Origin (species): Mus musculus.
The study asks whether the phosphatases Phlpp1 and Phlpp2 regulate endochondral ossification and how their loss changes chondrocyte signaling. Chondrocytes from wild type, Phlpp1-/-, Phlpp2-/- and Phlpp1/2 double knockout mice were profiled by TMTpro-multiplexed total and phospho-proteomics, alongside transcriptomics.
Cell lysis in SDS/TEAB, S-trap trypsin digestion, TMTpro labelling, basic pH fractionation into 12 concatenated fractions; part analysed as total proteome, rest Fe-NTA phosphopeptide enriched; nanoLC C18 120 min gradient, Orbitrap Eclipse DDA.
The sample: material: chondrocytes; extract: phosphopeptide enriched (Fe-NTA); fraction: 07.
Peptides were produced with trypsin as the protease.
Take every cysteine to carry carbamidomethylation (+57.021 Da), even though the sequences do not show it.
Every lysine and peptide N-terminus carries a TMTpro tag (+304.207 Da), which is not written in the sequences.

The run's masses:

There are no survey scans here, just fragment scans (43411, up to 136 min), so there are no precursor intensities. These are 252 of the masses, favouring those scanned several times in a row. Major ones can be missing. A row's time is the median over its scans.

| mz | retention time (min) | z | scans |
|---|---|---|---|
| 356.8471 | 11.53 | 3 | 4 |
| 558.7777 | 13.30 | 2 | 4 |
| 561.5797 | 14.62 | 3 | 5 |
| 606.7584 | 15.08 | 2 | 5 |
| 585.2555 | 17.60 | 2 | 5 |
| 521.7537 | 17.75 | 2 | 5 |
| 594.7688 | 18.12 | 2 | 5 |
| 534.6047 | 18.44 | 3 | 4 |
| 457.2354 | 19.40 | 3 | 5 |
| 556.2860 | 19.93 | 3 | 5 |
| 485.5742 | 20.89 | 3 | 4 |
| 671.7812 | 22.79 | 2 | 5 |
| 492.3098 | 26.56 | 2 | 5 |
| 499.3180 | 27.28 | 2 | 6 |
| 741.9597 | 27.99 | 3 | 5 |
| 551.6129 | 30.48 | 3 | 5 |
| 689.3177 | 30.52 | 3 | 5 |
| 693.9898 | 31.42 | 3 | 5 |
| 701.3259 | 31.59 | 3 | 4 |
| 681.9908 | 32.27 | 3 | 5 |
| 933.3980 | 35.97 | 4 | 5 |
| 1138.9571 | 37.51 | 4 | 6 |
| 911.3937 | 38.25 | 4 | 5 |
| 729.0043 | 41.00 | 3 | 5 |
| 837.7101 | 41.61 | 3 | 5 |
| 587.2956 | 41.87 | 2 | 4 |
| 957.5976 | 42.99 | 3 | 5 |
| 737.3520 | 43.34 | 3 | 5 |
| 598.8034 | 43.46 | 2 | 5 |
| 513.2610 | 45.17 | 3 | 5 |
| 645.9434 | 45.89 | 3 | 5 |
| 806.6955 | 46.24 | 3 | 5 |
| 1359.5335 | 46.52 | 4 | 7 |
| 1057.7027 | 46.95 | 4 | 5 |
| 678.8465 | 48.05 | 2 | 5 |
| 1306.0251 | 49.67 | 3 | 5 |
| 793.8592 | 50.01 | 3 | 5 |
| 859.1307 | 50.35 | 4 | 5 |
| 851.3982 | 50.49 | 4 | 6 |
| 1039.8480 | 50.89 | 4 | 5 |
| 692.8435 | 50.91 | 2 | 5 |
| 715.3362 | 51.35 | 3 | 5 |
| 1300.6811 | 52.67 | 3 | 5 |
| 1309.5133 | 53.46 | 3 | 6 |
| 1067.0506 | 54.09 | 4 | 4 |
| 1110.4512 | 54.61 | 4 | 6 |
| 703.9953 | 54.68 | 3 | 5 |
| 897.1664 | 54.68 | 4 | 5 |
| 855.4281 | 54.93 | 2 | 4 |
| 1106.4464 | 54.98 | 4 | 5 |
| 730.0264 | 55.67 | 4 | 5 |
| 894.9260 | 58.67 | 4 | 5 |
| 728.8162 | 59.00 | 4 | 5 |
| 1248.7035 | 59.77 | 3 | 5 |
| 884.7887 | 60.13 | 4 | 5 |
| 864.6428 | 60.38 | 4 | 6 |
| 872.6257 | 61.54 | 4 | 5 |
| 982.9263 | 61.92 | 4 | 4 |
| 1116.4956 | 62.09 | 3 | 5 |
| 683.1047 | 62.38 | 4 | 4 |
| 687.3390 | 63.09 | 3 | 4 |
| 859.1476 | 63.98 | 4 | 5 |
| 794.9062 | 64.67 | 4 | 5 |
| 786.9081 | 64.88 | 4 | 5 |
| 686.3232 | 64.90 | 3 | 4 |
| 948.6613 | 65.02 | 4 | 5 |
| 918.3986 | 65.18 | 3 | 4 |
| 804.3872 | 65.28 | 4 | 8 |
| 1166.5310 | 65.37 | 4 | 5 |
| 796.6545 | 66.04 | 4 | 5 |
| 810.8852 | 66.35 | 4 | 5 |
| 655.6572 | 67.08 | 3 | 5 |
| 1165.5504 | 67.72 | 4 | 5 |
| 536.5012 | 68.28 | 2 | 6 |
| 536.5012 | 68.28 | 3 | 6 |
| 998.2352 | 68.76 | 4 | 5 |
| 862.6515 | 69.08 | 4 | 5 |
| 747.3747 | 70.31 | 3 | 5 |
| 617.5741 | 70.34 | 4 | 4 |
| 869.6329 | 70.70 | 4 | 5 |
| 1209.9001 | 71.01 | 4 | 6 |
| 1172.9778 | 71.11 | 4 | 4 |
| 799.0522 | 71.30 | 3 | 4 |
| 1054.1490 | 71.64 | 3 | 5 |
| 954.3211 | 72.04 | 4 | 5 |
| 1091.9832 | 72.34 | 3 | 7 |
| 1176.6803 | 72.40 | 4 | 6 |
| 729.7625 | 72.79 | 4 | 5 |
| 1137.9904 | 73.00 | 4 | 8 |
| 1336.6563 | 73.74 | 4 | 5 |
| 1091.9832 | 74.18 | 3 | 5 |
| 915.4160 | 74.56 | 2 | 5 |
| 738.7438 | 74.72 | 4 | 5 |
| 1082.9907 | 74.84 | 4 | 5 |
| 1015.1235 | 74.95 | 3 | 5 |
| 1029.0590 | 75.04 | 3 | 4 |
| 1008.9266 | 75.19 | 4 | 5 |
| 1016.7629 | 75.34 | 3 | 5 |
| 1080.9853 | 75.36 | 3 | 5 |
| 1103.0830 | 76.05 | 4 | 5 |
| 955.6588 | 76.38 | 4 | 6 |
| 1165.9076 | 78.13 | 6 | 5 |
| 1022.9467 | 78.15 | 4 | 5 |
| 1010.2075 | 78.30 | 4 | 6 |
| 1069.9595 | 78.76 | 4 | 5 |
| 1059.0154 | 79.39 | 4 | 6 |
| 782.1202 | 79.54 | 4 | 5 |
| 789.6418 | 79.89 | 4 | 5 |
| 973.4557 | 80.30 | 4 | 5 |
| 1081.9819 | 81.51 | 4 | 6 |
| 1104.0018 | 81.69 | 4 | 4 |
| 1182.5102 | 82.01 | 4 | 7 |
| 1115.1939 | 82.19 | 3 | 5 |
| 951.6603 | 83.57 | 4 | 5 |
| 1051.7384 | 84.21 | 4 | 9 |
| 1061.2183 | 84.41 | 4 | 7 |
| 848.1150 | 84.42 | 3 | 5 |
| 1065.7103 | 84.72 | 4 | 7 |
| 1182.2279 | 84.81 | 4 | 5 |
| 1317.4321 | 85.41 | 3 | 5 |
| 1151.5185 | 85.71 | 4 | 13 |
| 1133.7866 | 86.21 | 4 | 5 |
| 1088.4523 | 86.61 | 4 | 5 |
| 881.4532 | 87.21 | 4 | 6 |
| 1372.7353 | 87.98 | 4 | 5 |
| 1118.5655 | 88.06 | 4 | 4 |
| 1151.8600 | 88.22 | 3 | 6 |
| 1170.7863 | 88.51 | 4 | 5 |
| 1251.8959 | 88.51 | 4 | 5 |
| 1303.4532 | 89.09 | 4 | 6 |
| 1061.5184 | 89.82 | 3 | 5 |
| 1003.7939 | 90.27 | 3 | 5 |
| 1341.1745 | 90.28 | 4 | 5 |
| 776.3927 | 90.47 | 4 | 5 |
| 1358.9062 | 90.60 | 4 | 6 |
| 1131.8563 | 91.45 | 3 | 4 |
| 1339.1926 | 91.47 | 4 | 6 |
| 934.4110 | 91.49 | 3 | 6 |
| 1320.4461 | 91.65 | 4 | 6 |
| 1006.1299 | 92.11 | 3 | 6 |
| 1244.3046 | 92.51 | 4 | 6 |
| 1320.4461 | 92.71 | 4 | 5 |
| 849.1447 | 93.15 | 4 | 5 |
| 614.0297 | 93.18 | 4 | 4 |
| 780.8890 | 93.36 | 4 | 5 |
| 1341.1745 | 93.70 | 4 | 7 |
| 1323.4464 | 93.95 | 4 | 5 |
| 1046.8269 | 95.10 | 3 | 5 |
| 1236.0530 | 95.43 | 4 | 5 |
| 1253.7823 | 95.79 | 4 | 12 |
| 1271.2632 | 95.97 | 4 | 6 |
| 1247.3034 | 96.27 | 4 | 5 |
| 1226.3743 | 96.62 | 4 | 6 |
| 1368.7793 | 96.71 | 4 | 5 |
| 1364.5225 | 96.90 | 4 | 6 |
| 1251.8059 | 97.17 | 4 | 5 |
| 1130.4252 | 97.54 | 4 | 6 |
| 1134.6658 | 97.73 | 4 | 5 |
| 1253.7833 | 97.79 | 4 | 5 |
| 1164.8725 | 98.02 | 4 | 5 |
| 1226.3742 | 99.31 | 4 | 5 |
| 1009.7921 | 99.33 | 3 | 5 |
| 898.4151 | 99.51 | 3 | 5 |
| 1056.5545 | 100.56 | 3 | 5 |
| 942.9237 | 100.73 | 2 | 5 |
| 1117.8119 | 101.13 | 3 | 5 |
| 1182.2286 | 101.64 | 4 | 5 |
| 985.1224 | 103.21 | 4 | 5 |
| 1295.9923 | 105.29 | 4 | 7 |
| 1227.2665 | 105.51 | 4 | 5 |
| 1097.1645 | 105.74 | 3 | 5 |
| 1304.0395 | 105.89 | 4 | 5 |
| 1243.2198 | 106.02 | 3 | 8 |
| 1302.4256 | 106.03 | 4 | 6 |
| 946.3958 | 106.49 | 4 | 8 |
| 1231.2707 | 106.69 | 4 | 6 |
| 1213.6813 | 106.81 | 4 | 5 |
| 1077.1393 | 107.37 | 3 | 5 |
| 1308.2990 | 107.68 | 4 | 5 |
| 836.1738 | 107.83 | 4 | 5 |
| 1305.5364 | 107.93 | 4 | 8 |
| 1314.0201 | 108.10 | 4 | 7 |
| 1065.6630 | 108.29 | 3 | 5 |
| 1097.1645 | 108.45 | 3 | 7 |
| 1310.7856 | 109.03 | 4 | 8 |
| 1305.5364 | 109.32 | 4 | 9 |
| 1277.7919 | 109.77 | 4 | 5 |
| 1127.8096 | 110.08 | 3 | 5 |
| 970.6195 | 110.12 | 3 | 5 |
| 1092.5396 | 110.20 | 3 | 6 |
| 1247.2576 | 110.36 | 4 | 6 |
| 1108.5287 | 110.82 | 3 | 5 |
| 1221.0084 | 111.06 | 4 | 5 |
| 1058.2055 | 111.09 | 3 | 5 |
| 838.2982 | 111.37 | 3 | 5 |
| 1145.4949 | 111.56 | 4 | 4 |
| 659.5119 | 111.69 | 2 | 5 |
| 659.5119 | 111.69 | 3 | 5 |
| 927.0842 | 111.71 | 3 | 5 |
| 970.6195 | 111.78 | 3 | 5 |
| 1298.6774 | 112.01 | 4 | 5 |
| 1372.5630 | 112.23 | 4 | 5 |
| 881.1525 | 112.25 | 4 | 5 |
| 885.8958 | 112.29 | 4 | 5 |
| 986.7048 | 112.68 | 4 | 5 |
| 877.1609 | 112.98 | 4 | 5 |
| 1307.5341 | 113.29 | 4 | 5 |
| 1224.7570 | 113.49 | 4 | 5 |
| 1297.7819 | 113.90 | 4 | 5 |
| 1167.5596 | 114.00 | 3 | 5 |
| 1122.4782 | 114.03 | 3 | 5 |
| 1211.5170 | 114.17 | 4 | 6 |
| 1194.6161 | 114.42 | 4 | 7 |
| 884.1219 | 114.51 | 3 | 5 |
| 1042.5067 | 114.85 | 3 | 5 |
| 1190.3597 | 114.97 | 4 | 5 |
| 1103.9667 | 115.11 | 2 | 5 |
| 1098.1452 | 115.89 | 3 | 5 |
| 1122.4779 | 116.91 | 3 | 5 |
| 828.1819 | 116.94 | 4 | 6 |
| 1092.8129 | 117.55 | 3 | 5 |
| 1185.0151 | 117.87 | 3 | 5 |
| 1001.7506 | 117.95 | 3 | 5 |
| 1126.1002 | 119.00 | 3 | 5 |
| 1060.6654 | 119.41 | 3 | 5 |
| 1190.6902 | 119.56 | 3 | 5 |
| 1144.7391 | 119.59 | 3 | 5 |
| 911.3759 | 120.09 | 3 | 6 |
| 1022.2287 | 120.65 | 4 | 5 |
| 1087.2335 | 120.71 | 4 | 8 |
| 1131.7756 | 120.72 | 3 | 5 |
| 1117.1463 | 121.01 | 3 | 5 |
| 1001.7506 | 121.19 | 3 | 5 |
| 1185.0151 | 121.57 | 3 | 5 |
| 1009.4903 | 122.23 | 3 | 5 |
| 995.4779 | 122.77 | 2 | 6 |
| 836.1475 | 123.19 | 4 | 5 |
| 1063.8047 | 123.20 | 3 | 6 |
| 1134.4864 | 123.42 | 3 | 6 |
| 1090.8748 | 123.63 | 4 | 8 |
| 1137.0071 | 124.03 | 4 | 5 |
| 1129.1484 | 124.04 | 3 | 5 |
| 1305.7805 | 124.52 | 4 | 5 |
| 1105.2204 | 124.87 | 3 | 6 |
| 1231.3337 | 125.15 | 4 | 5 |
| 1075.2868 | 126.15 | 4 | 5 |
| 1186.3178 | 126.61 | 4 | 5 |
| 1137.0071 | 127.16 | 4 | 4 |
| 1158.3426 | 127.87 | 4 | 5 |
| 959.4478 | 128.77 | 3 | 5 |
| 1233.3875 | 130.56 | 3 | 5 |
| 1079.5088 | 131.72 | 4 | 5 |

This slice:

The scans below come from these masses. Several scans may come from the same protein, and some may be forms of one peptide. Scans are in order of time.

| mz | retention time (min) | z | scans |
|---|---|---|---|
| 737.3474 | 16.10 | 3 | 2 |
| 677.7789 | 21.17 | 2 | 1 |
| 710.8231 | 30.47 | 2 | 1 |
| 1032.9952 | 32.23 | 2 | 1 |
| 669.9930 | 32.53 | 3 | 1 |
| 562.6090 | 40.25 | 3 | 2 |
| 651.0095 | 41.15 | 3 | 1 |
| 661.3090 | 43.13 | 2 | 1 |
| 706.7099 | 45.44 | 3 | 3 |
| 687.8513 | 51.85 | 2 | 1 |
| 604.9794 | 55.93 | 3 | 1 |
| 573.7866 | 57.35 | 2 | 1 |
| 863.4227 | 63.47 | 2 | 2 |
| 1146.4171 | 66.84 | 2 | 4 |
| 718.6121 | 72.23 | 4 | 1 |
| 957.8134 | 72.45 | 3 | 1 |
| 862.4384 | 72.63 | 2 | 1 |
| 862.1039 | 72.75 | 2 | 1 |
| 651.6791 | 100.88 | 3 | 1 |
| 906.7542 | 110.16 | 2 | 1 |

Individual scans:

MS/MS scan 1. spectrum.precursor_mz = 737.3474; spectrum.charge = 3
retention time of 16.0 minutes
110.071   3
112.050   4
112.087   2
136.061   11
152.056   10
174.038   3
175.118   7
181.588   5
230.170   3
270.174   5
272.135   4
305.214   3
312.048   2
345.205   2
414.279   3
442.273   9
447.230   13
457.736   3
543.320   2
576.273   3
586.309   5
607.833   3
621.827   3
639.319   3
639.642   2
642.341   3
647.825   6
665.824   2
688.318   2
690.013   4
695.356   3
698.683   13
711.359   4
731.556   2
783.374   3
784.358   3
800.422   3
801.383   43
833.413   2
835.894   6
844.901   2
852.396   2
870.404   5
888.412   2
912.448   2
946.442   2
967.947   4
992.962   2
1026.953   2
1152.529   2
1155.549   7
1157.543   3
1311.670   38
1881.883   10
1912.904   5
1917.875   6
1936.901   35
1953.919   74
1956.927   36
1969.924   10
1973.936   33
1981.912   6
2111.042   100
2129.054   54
Proposed peptide: HTQENTRAS(+79.97)PQEGTNR, probability 99%
Annotation: 175.12 y1, 447.23 y4, 576.27 y5, 801.38 y7, 442.27 b1, 543.32 b2, 800.42 b4, 457.74 b5^2, 586.31 b7^2, 621.83 b8^2, 272.14 y2-NH3, 783.37 y7-H2O, 784.36 y7-NH3, 870.40 y8-H3PO4, 835.89 y15-H3PO4^2, 1311.67 b9-H3PO4, 833.41 b12-H3PO4^2, 912.45 b14-H3PO4^2, 414.28 a1, 110.07 imm H, 112.09 imm R-NH3, 305.21 cleaved tag

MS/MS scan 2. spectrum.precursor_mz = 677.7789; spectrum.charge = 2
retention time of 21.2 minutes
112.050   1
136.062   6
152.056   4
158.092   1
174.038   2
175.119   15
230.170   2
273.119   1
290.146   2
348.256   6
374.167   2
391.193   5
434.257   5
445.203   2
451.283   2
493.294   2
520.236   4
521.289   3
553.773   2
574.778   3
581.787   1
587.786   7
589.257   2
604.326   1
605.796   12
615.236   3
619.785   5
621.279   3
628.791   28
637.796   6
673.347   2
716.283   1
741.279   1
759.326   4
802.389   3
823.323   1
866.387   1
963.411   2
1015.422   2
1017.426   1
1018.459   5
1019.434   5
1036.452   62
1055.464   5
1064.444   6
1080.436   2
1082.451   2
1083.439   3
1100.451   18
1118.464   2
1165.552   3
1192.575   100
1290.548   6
Proposed peptide: ESM(+15.99)S(+79.97)ETDR, probability 95%
Annotation: 175.12 y1, 290.15 y2, 391.19 y3, 520.24 y4, 434.26 b1, 521.29 b2, 158.09 y1-NH3, 273.12 y2-NH3, 374.17 y3-NH3, 589.26 y5-H3PO4, 823.32 y7-H3PO4, 604.33 b3-CH4SO, 866.39 b5-H3PO4, 493.29 a2, 628.79 prec-H3PO4^2

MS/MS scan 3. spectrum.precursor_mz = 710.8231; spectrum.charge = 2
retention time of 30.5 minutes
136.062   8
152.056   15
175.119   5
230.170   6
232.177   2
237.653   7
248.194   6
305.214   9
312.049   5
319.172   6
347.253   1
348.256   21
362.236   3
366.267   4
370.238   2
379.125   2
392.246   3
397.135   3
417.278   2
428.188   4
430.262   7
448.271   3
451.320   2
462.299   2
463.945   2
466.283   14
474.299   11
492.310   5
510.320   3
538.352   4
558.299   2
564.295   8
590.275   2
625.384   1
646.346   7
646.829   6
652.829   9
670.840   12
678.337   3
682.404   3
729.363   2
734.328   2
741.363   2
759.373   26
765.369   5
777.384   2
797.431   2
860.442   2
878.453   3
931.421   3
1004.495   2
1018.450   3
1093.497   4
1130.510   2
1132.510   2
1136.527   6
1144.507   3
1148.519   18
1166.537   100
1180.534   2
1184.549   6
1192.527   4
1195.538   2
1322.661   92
Proposed peptide: SGDGGSLGS(+79.97)GSR, probability 90%
Annotation: 175.12 y1, 319.17 y3, 392.25 b1, 564.30 b3, 678.34 b5, 765.37 b6, 878.45 b7, 558.30 y6-H3PO4, 759.37 y9-H3PO4, 931.42 y11-H3PO4, 860.44 b7-H2O, 1004.50 b9-H3PO4, 305.21 cleaved tag

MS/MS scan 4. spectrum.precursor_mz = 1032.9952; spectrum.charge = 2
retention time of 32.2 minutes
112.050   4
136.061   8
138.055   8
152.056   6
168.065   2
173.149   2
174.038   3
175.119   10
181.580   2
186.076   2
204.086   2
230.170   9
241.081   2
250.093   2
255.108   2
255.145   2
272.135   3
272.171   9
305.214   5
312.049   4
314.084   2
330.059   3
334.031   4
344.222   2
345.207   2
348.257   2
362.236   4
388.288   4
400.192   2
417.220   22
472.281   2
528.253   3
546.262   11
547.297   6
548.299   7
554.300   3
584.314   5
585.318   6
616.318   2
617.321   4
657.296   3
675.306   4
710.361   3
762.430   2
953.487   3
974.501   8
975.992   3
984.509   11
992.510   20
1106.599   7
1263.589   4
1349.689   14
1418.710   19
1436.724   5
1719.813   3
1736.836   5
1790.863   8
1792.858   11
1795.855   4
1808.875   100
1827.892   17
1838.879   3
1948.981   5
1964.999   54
Proposed peptide: GADS(+79.97)GGEKEEGANR, probability 99%
Annotation: 175.12 y1, 417.22 y4, 546.26 y5, 675.31 y6, 362.24 b1, 548.30 b3, 272.14 y2-NH3, 400.19 y4-NH3, 528.25 y5-H2O, 657.30 y6-H2O, 710.36 y11-H3PO4^2, 617.32 b4-H3PO4, 305.21 cleaved tag

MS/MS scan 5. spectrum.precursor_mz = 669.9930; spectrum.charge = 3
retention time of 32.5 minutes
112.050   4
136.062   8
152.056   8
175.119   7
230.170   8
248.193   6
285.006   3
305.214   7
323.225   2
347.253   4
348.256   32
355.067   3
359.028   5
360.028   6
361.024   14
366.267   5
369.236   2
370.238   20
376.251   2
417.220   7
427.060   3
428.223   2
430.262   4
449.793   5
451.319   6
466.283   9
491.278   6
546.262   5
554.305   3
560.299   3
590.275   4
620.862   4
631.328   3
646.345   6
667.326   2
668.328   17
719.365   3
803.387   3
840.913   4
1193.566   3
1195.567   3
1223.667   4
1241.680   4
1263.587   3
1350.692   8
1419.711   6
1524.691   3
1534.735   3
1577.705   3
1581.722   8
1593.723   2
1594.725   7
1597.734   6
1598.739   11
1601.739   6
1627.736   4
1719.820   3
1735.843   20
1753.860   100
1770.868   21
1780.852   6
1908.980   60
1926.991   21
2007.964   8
Compared with scan 4, the neutral mass is about 57.02 Da lighter. The peaks in common include that scan's y1, y4 and y5. Shifted by that mass: that scan's b3 to 491.28 (b2 here).
Proposed peptide: ADS(+79.97)GGEKEEGANR, probability 98%
Annotation: 175.12 y1, 417.22 y4, 546.26 y5, 554.31 y7^2, 1350.69 y10, 376.25 b1, 491.28 b2, 1719.82 b11, 1419.71 y11-H3PO4, 1534.74 y12-H3PO4, 560.30 b3-H3PO4, 803.39 b6-H3PO4, 348.26 a1, 2007.96 prec, 305.21 cleaved tag

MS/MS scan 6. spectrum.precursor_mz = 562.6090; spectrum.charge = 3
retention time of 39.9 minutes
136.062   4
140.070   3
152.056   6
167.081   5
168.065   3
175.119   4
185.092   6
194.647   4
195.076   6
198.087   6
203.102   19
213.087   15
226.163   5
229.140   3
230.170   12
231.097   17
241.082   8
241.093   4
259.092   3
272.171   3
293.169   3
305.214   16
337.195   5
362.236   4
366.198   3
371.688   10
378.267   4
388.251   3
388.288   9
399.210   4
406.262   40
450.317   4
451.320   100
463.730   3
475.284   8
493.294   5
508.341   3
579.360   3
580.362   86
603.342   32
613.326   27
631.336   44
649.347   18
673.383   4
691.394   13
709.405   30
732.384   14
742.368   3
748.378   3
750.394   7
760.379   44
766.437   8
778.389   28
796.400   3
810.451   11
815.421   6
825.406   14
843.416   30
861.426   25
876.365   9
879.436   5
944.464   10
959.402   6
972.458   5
Proposed peptide: TSS(+79.97)SETEEK, probability 60% / TSSS(+79.97)ETEEK, probability 40%
Localization is not certain.
Annotation under the best match: 451.32 y1, 226.16 y1^2, 580.36 y2, 709.41 y3, 810.45 y4, 406.26 b1, 493.29 b2, 876.37 b5, 691.39 y3-H2O, 475.28 b2-H2O, 649.35 b4-H3PO4, 778.39 b5-H3PO4, 879.44 b6-H3PO4, 959.40 b6-H2O, 378.27 a1, 203.10 int ET-CO, 213.09 int ET-H2O, 231.10 int ET, 241.08 int EE-H2O, 259.09 int EE, 305.21 cleaved tag

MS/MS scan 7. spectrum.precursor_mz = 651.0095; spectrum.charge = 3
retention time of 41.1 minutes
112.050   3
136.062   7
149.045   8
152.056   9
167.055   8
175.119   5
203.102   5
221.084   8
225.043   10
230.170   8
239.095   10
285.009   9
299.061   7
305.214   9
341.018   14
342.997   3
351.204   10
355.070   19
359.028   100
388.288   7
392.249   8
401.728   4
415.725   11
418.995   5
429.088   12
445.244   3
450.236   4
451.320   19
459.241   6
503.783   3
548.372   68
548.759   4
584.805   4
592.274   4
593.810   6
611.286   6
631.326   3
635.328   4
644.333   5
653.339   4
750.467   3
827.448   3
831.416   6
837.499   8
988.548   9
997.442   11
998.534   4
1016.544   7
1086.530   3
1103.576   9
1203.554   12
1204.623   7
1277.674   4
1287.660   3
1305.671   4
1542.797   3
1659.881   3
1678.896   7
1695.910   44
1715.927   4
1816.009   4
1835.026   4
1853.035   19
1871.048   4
Proposed peptide: RGNS(+79.97)ESVSTTPK, probability 98%
Annotation: 451.32 y1, 548.37 y2, 750.47 y4, 837.50 y5, 503.78 y7-NH3^2, 351.20 b4-H3PO4^2, 415.73 b5-H3PO4^2, 997.44 b6-H2O, 459.24 b6-H3PO4^2, 1016.54 b7-H3PO4, 548.76 b7-H2O^2, 1103.58 b8-H3PO4, 592.27 b8-H2O^2, 1204.62 b9-H3PO4, 1305.67 b10-H3PO4, 653.34 b10-H3PO4^2, 305.21 cleaved tag

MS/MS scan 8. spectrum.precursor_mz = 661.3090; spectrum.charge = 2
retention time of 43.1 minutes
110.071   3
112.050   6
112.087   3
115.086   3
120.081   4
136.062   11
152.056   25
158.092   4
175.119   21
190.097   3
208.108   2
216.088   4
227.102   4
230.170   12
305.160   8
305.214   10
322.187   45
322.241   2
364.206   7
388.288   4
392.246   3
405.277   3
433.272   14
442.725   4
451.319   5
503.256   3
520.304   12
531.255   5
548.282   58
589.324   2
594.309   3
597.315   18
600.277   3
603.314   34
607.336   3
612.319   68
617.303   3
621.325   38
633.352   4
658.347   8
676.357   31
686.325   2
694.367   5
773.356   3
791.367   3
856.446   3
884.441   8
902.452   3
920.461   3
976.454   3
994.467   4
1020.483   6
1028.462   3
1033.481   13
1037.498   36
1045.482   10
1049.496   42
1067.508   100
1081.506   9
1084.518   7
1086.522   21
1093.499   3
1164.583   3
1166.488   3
Proposed peptide: QSSS(+79.97)PEFR, probability 98%
Annotation: 175.12 y1, 322.19 y2, 548.28 y4, 433.27 b1, 520.30 b2, 607.34 b3, 158.09 y1-NH3, 305.16 y2-NH3, 531.26 y4-NH3, 617.30 y5-H3PO4, 791.37 y7-H3PO4, 589.32 b3-H2O, 676.36 b4-H3PO4, 902.45 b6-H3PO4, 405.28 a1, 612.32 prec-H3PO4^2, 112.09 imm R-NH3, 120.08 imm F, 305.21 cleaved tag

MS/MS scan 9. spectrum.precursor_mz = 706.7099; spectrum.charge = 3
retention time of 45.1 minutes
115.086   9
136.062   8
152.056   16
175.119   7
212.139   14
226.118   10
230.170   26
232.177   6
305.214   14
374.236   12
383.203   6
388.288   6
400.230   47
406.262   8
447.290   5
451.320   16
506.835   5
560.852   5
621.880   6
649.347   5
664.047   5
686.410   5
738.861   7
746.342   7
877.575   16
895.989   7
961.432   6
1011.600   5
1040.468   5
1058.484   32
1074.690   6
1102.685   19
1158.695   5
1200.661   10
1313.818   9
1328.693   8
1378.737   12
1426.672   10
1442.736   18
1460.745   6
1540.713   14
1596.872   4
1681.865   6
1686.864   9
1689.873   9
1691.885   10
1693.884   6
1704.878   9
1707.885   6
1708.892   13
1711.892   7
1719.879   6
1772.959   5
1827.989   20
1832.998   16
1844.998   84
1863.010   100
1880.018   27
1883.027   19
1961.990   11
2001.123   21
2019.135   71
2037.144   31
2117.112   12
Proposed peptide: TS(+79.97)SSETEEKK, probability 45% / TSS(+79.97)SETEEKK, probability 25% / TSSS(+79.97)ETEEKK, probability 20%
Localization is not certain.
Annotation under the best match: 451.32 y1, 506.84 y3^2, 621.88 y5^2, 406.26 b1, 649.35 b4-H3PO4, 305.21 cleaved tag

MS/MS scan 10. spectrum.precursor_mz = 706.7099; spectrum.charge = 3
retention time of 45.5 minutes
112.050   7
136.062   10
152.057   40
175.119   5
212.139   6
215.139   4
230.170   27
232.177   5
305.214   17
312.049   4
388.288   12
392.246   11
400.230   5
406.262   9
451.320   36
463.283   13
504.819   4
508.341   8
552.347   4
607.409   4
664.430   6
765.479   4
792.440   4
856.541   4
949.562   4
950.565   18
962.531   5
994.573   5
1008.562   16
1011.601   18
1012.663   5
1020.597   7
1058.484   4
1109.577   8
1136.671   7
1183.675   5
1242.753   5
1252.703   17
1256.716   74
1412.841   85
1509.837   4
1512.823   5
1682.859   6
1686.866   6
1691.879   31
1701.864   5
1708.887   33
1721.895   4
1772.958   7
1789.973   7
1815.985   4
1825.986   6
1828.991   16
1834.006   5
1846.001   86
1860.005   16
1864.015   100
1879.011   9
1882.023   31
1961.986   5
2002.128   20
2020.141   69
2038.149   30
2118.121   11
Proposed peptide: TS(+79.97)SSETEEKK, probability 50% / TSS(+79.97)SETEEKK, probability 25% / TSSS(+79.97)ETEEKK, probability 10%
Localization is not certain.
Annotation under the best match: 451.32 y1, 1012.66 y3, 1242.75 y5, 406.26 b1, 2118.12 prec, 305.21 cleaved tag

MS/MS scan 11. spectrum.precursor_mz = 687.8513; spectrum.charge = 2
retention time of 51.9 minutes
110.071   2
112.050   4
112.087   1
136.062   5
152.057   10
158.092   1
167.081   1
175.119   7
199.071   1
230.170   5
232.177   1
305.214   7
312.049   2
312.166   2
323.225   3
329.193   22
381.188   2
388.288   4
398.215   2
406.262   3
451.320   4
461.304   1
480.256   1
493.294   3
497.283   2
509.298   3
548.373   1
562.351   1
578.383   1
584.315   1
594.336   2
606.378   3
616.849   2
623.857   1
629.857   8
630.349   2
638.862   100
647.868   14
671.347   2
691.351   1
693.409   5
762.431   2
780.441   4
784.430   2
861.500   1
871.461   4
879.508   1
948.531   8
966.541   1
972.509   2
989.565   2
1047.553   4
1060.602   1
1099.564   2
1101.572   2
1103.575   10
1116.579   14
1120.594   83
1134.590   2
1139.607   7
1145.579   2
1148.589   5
Proposed peptide: TSLSSVS(+79.97)PGR, probability 99%
Annotation: 175.12 y1, 329.19 y3, 406.26 b1, 493.29 b2, 606.38 b3, 693.41 b4, 780.44 b5, 879.51 b6, 158.09 y1-NH3, 312.17 y3-NH3, 398.22 y4-H3PO4, 497.28 y5-H3PO4, 584.32 y6-H3PO4, 671.35 y7-H3PO4, 784.43 y8-H3PO4, 871.46 y9-H3PO4, 762.43 b5-H2O, 861.50 b6-H2O, 948.53 b7-H3PO4, 578.38 a3, 638.86 prec-H3PO4^2, 112.09 imm R-NH3, 305.21 cleaved tag

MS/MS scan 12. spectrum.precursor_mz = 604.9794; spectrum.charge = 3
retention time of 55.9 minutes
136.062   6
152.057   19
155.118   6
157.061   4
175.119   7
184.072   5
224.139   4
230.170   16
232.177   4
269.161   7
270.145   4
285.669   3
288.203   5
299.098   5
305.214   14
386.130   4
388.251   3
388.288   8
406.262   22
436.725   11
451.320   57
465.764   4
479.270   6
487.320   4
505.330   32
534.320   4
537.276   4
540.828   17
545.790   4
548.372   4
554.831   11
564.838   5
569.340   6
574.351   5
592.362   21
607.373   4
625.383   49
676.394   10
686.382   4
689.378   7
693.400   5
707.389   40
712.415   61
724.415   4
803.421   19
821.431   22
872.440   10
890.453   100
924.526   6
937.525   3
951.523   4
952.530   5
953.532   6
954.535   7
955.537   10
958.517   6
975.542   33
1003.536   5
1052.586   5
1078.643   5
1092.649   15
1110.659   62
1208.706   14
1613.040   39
Proposed peptide: TVSDNS(+79.97)LSSSK, probability 99%
Annotation: 451.32 y1, 625.38 y3, 712.42 y4, 406.26 b1, 505.33 b2, 592.36 b3, 707.39 b4, 821.43 b5, 607.37 y3-H2O, 487.32 b2-H2O, 574.35 b3-H2O, 689.38 b4-H2O, 803.42 b5-H2O, 890.45 b6-H3PO4, 1003.54 b7-H3PO4, 305.21 cleaved tag

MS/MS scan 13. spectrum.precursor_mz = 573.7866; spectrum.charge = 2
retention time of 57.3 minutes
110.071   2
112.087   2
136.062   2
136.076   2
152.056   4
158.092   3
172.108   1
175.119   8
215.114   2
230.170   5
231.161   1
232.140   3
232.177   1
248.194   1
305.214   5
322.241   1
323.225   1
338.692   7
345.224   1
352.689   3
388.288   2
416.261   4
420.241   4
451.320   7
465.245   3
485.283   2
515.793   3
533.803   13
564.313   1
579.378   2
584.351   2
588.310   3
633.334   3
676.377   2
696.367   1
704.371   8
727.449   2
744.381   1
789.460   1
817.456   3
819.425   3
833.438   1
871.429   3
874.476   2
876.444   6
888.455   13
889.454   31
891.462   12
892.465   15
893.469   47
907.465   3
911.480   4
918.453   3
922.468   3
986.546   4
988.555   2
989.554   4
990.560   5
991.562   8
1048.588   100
Proposed peptide: CVS(+79.97)ALGR, probability 90%
Annotation: 175.12 y1, 232.14 y2, 345.22 y3, 416.26 y4, 465.25 b1, 564.31 b2, 158.09 y1-NH3, 215.11 y2-NH3, 485.28 y5-H3PO4, 584.35 y6-H3PO4, 633.33 b3-H3PO4, 704.37 b4-H3PO4, 817.46 b5-H3PO4, 874.48 b6-H3PO4, 112.09 imm R-NH3, 305.21 cleaved tag

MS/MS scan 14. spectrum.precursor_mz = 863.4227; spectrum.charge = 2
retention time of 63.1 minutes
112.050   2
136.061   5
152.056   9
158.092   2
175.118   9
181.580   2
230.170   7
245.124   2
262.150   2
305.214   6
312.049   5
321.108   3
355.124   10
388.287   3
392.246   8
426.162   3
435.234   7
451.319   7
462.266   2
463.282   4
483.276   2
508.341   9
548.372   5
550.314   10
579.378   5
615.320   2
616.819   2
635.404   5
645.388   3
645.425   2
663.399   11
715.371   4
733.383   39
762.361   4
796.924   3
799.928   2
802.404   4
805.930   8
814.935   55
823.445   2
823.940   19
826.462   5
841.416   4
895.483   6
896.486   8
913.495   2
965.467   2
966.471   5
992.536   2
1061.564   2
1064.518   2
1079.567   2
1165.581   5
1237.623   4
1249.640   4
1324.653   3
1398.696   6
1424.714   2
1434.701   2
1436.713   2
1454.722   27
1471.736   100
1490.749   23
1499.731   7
Proposed peptide: SASLYS(+79.97)PSSTVSR, probability 95%
Annotation: 175.12 y1, 262.15 y2, 462.27 y4, 733.38 y7, 392.25 b1, 463.28 b2, 550.31 b3, 663.40 b4, 826.46 b5, 158.09 y1-NH3, 245.12 y2-NH3, 715.37 y7-H2O, 802.40 y8-H3PO4, 965.47 y9-H3PO4, 1165.58 y11-H3PO4, 645.39 b4-H2O, 895.48 b6-H3PO4, 992.54 b7-H3PO4, 1079.57 b8-H3PO4, 635.40 a4, 305.21 cleaved tag

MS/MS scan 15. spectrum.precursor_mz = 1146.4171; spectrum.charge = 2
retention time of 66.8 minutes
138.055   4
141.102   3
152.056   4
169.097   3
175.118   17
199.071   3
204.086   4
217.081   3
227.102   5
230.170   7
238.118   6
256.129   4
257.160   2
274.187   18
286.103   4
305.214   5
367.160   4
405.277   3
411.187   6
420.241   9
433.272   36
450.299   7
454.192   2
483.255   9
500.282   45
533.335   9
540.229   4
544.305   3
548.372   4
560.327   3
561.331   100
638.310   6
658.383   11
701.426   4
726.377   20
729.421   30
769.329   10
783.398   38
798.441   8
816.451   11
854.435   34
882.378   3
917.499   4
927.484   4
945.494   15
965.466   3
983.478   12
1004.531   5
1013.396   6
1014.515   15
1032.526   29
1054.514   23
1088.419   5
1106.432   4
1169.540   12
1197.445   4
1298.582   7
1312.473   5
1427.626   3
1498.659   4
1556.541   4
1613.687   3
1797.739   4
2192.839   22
Proposed peptide: unassigned

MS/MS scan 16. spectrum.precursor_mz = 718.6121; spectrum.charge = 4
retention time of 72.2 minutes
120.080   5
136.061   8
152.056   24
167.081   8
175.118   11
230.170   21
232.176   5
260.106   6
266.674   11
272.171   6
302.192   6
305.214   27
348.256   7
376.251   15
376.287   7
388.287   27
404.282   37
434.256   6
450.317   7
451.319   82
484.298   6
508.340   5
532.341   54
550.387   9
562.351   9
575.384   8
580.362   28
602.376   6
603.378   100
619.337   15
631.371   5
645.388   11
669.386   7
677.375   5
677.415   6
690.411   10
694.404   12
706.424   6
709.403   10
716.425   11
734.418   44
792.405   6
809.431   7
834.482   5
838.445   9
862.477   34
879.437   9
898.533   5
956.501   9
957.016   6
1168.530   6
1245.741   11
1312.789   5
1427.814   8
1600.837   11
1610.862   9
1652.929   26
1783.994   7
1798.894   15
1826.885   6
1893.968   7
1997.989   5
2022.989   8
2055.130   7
Proposed peptide: VQAMQIS(+79.97)EKEDDDNEK, probability 99%
Annotation: 451.32 y1, 580.36 y2, 694.40 y3, 809.43 y4, 1168.53 y7, 1600.84 y8, 404.28 b1, 532.34 b2, 603.38 b3, 734.42 b4, 862.48 b5, 562.35 y2-H2O, 677.38 y3-NH3, 792.41 y4-NH3, 1798.89 y10-H3PO4, 956.50 y11-H3PO4^2, 376.29 a1, 575.38 a3, 706.42 a4, 834.48 a5, 260.11 int MQ, 305.21 cleaved tag

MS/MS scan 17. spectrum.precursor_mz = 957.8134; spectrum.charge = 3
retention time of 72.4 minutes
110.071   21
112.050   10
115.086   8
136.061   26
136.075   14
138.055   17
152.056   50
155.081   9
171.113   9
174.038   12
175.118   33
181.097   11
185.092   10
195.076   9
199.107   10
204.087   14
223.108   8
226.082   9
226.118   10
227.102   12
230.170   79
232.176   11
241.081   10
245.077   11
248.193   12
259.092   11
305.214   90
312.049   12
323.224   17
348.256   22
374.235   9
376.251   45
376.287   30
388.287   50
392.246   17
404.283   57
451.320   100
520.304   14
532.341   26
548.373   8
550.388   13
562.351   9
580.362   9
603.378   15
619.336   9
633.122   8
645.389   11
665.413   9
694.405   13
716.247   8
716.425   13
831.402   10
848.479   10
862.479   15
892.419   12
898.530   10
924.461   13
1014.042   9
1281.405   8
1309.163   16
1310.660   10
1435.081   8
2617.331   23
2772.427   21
The same neutral mass as scan 16, in a different charge state and at about the same time. The peaks in common include scan 16's b1, b2, b3, b5, y1, y2 and y3.
Proposed peptide: VQAMQIS(+79.97)EKEDDDNEK, probability 99%
Annotation: 451.32 y1, 580.36 y2, 694.41 y3, 924.46 y5, 404.28 b1, 532.34 b2, 603.38 b3, 862.48 b5, 562.35 y2-H2O, 376.29 a1, 305.21 cleaved tag

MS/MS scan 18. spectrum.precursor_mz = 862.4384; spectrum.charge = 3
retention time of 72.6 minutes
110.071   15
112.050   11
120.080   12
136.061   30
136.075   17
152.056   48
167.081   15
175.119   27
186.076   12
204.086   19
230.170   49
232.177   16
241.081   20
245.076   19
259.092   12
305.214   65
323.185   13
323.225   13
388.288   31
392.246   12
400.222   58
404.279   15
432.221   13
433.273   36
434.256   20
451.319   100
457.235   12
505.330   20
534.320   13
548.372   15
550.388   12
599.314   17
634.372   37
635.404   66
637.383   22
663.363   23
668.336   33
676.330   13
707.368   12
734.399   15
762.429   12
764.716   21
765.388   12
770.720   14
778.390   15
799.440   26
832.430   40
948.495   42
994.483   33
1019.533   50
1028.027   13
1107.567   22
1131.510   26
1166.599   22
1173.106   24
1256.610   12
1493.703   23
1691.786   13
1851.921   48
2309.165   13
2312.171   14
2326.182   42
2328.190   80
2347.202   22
Proposed peptide: QTEAEMLYGSTPRT(+79.97)PSK isolated at M+1, probability 55% / QTEAEMLY(+79.97)GSTPRTPSK isolated at M+1, probability 15% / QTEAEMLYGS(+79.97)TPRTPSK isolated at M+1, probability 10% / QTEAEMLYGST(+79.97)PRTPSK isolated at M+1, probability 5%
Localization is not certain.
Annotation under the best match: 451.32 y1, 635.40 y3, 433.27 b1, 534.32 b2, 663.36 b3, 734.40 b4, 994.48 b6, 1107.57 b7, 1851.92 b14-H3PO4, 136.08 imm Y, 305.21 cleaved tag

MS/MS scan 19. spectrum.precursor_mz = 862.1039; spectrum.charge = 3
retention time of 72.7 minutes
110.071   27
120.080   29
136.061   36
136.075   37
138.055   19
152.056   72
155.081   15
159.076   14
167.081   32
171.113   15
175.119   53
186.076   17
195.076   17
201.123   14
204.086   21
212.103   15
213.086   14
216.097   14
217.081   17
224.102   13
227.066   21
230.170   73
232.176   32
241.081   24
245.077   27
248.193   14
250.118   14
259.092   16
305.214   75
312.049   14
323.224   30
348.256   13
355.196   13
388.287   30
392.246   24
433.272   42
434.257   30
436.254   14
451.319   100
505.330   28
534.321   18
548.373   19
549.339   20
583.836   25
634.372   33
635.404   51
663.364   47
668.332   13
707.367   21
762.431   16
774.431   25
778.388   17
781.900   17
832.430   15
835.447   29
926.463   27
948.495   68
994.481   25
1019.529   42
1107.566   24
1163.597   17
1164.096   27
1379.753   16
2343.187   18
Proposed peptide: QTEAEMLYGSTPRT(+79.97)PSK, probability 70% / QTEAEMLYGS(+79.97)TPRTPSK, probability 10% / QTEAEMLYGST(+79.97)PRTPSK, probability 10%
Localization is not certain.
Annotation under the best match: 451.32 y1, 635.40 y3, 433.27 b1, 534.32 b2, 663.36 b3, 994.48 b6, 1107.57 b7, 1379.75 y10-H3PO4, 926.46 b14-H3PO4^2, 136.08 imm Y, 305.21 cleaved tag

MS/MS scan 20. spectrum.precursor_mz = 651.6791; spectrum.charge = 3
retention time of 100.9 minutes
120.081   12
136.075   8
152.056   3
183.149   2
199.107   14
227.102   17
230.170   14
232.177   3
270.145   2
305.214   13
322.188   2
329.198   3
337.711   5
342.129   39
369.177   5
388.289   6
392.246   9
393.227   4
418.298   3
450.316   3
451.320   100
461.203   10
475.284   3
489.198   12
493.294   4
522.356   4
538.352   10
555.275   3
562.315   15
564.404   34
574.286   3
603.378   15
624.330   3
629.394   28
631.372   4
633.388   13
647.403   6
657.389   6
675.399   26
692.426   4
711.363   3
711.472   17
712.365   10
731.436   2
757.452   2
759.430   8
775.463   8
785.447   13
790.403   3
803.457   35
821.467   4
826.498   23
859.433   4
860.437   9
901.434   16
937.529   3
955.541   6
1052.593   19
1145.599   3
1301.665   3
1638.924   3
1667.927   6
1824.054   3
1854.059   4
Proposed peptide: STS(+79.97)LQPEDFIK, probability 98%
Annotation: 451.32 y1, 564.40 y2, 711.47 y3, 826.50 y4, 955.54 y5, 1052.59 y6, 392.25 b1, 493.29 b2, 901.43 b5, 937.53 y5-H2O, 475.28 b2-H2O, 562.32 b3-H3PO4, 675.40 b4-H3PO4, 803.46 b5-H3PO4, 199.11 int PE-CO, 227.10 int PE, 342.13 int PED, 489.20 int PEDF, 120.08 imm F, 305.21 cleaved tag

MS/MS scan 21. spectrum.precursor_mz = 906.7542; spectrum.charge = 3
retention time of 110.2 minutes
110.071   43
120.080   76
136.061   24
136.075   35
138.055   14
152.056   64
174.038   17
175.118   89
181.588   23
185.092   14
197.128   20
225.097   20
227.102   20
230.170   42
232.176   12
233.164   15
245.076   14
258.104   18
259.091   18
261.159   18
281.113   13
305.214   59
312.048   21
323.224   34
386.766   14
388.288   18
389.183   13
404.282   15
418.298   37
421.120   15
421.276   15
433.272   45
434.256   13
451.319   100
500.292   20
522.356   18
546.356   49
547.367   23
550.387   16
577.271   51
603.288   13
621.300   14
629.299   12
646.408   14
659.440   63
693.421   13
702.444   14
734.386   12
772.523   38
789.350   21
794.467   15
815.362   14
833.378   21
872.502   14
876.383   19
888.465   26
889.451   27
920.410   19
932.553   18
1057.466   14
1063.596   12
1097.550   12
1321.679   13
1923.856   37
Proposed peptide: QIILCMEELEHSPDTS(+79.97)FER, probability 55% / QIILCMEELEHSPDT(+79.97)SFER, probability 40%
Localization is not certain.
Annotation under the best match: 175.12 y1, 433.27 b1, 546.36 b2, 659.44 b3, 772.52 b4, 932.55 b5, 1063.60 b6, 1321.68 b8, 621.30 y5-H3PO4, 833.38 y7-H3PO4, 920.41 y8-H3PO4, 1057.47 y9-H3PO4, 421.12 int CME, 500.29 int IILC, 110.07 imm H, 120.08 imm F, 305.21 cleaved tag

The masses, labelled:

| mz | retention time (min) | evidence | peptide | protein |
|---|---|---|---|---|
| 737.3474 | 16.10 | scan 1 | HTQENTRAS(+79.97)PQEGTNR | Ehmt1 |
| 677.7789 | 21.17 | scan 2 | ESM(+15.99)S(+79.97)ETDR | Ehmt1 |
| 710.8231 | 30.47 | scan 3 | SGDGGSLGS(+79.97)GSR | Cdv3 |
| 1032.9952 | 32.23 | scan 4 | GADS(+79.97)GGEKEEGANR | Pbdc1 |
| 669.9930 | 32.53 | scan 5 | ADS(+79.97)GGEKEEGANR | Pbdc1 |
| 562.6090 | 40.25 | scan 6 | TSS(+79.97)SETEEK (site uncertain) | Cd2ap |
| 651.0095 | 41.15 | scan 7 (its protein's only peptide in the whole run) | RGNS(+79.97)ESVSTTPK | Nvl (rests on one peptide) |
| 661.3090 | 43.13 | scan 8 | QSSS(+79.97)PEFR | Topors |
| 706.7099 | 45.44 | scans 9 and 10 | TS(+79.97)SSETEEKK (site uncertain) | Cd2ap |
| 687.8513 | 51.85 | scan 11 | TSLSSVS(+79.97)PGR | Topors |
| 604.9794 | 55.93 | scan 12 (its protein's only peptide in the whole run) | TVSDNS(+79.97)LSSSK | Fnbp1 (rests on one peptide) |
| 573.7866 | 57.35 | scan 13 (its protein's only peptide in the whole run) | CVS(+79.97)ALGR | Tgfb1i1 (rests on one peptide) |
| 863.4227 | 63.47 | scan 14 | SASLYS(+79.97)PSSTVSR | Topors |
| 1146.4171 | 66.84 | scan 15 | no label | - |
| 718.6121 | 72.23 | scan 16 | VQAMQIS(+79.97)EKEDDDNEK | Cdv3 |
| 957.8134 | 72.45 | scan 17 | VQAMQIS(+79.97)EKEDDDNEK | Cdv3 |
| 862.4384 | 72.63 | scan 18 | QTEAEMLYGSTPRT(+79.97)PSK isolated at M+1 (site uncertain) | Prc1 |
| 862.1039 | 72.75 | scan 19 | QTEAEMLYGSTPRT(+79.97)PSK (site uncertain) | Prc1 |
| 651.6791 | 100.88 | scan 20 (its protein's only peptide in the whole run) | STS(+79.97)LQPEDFIK | Brca1 (rests on one peptide) |
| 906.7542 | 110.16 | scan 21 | QIILCMEELEHSPDTS(+79.97)FER (site uncertain) | Prc1 |

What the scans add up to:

- Scans 1 and 2: 2 peptides of Histone-lysine N-methyltransferase EHMT1 (Ehmt1, Q5DW34). These scans cover residues 73-88 and 378-385 of its 1296 residues.
- Scans 3, 16 and 17: 2 peptides of Protein CDV3 (Cdv3, Q4VAA2). These scans cover residues 58-69 and 125-140 of its 281 residues.
- Scans 4 and 5: 2 peptides of Protein PBDC1 (Pbdc1, Q9D0B6). These scans cover residues 181-194 of its 198 residues.
- Scans 6, 9 and 10: 2 peptides of CD2-associated protein (Cd2ap, Q9JLQ0). These scans cover residues 231-240 of its 637 residues.
- Scans 8, 11 and 14: 3 peptides of E3 ubiquitin-protein ligase Topors (Topors, Q80Z37). These scans cover residues 191-203, 733-740 and 1019-1028 of its 1033 residues.
- Scans 18, 19 and 21: 2 peptides of Protein regulator of cytokinesis 1 (Prc1, Q99K43). These scans cover residues 180-198 and 457-473 of its 603 residues.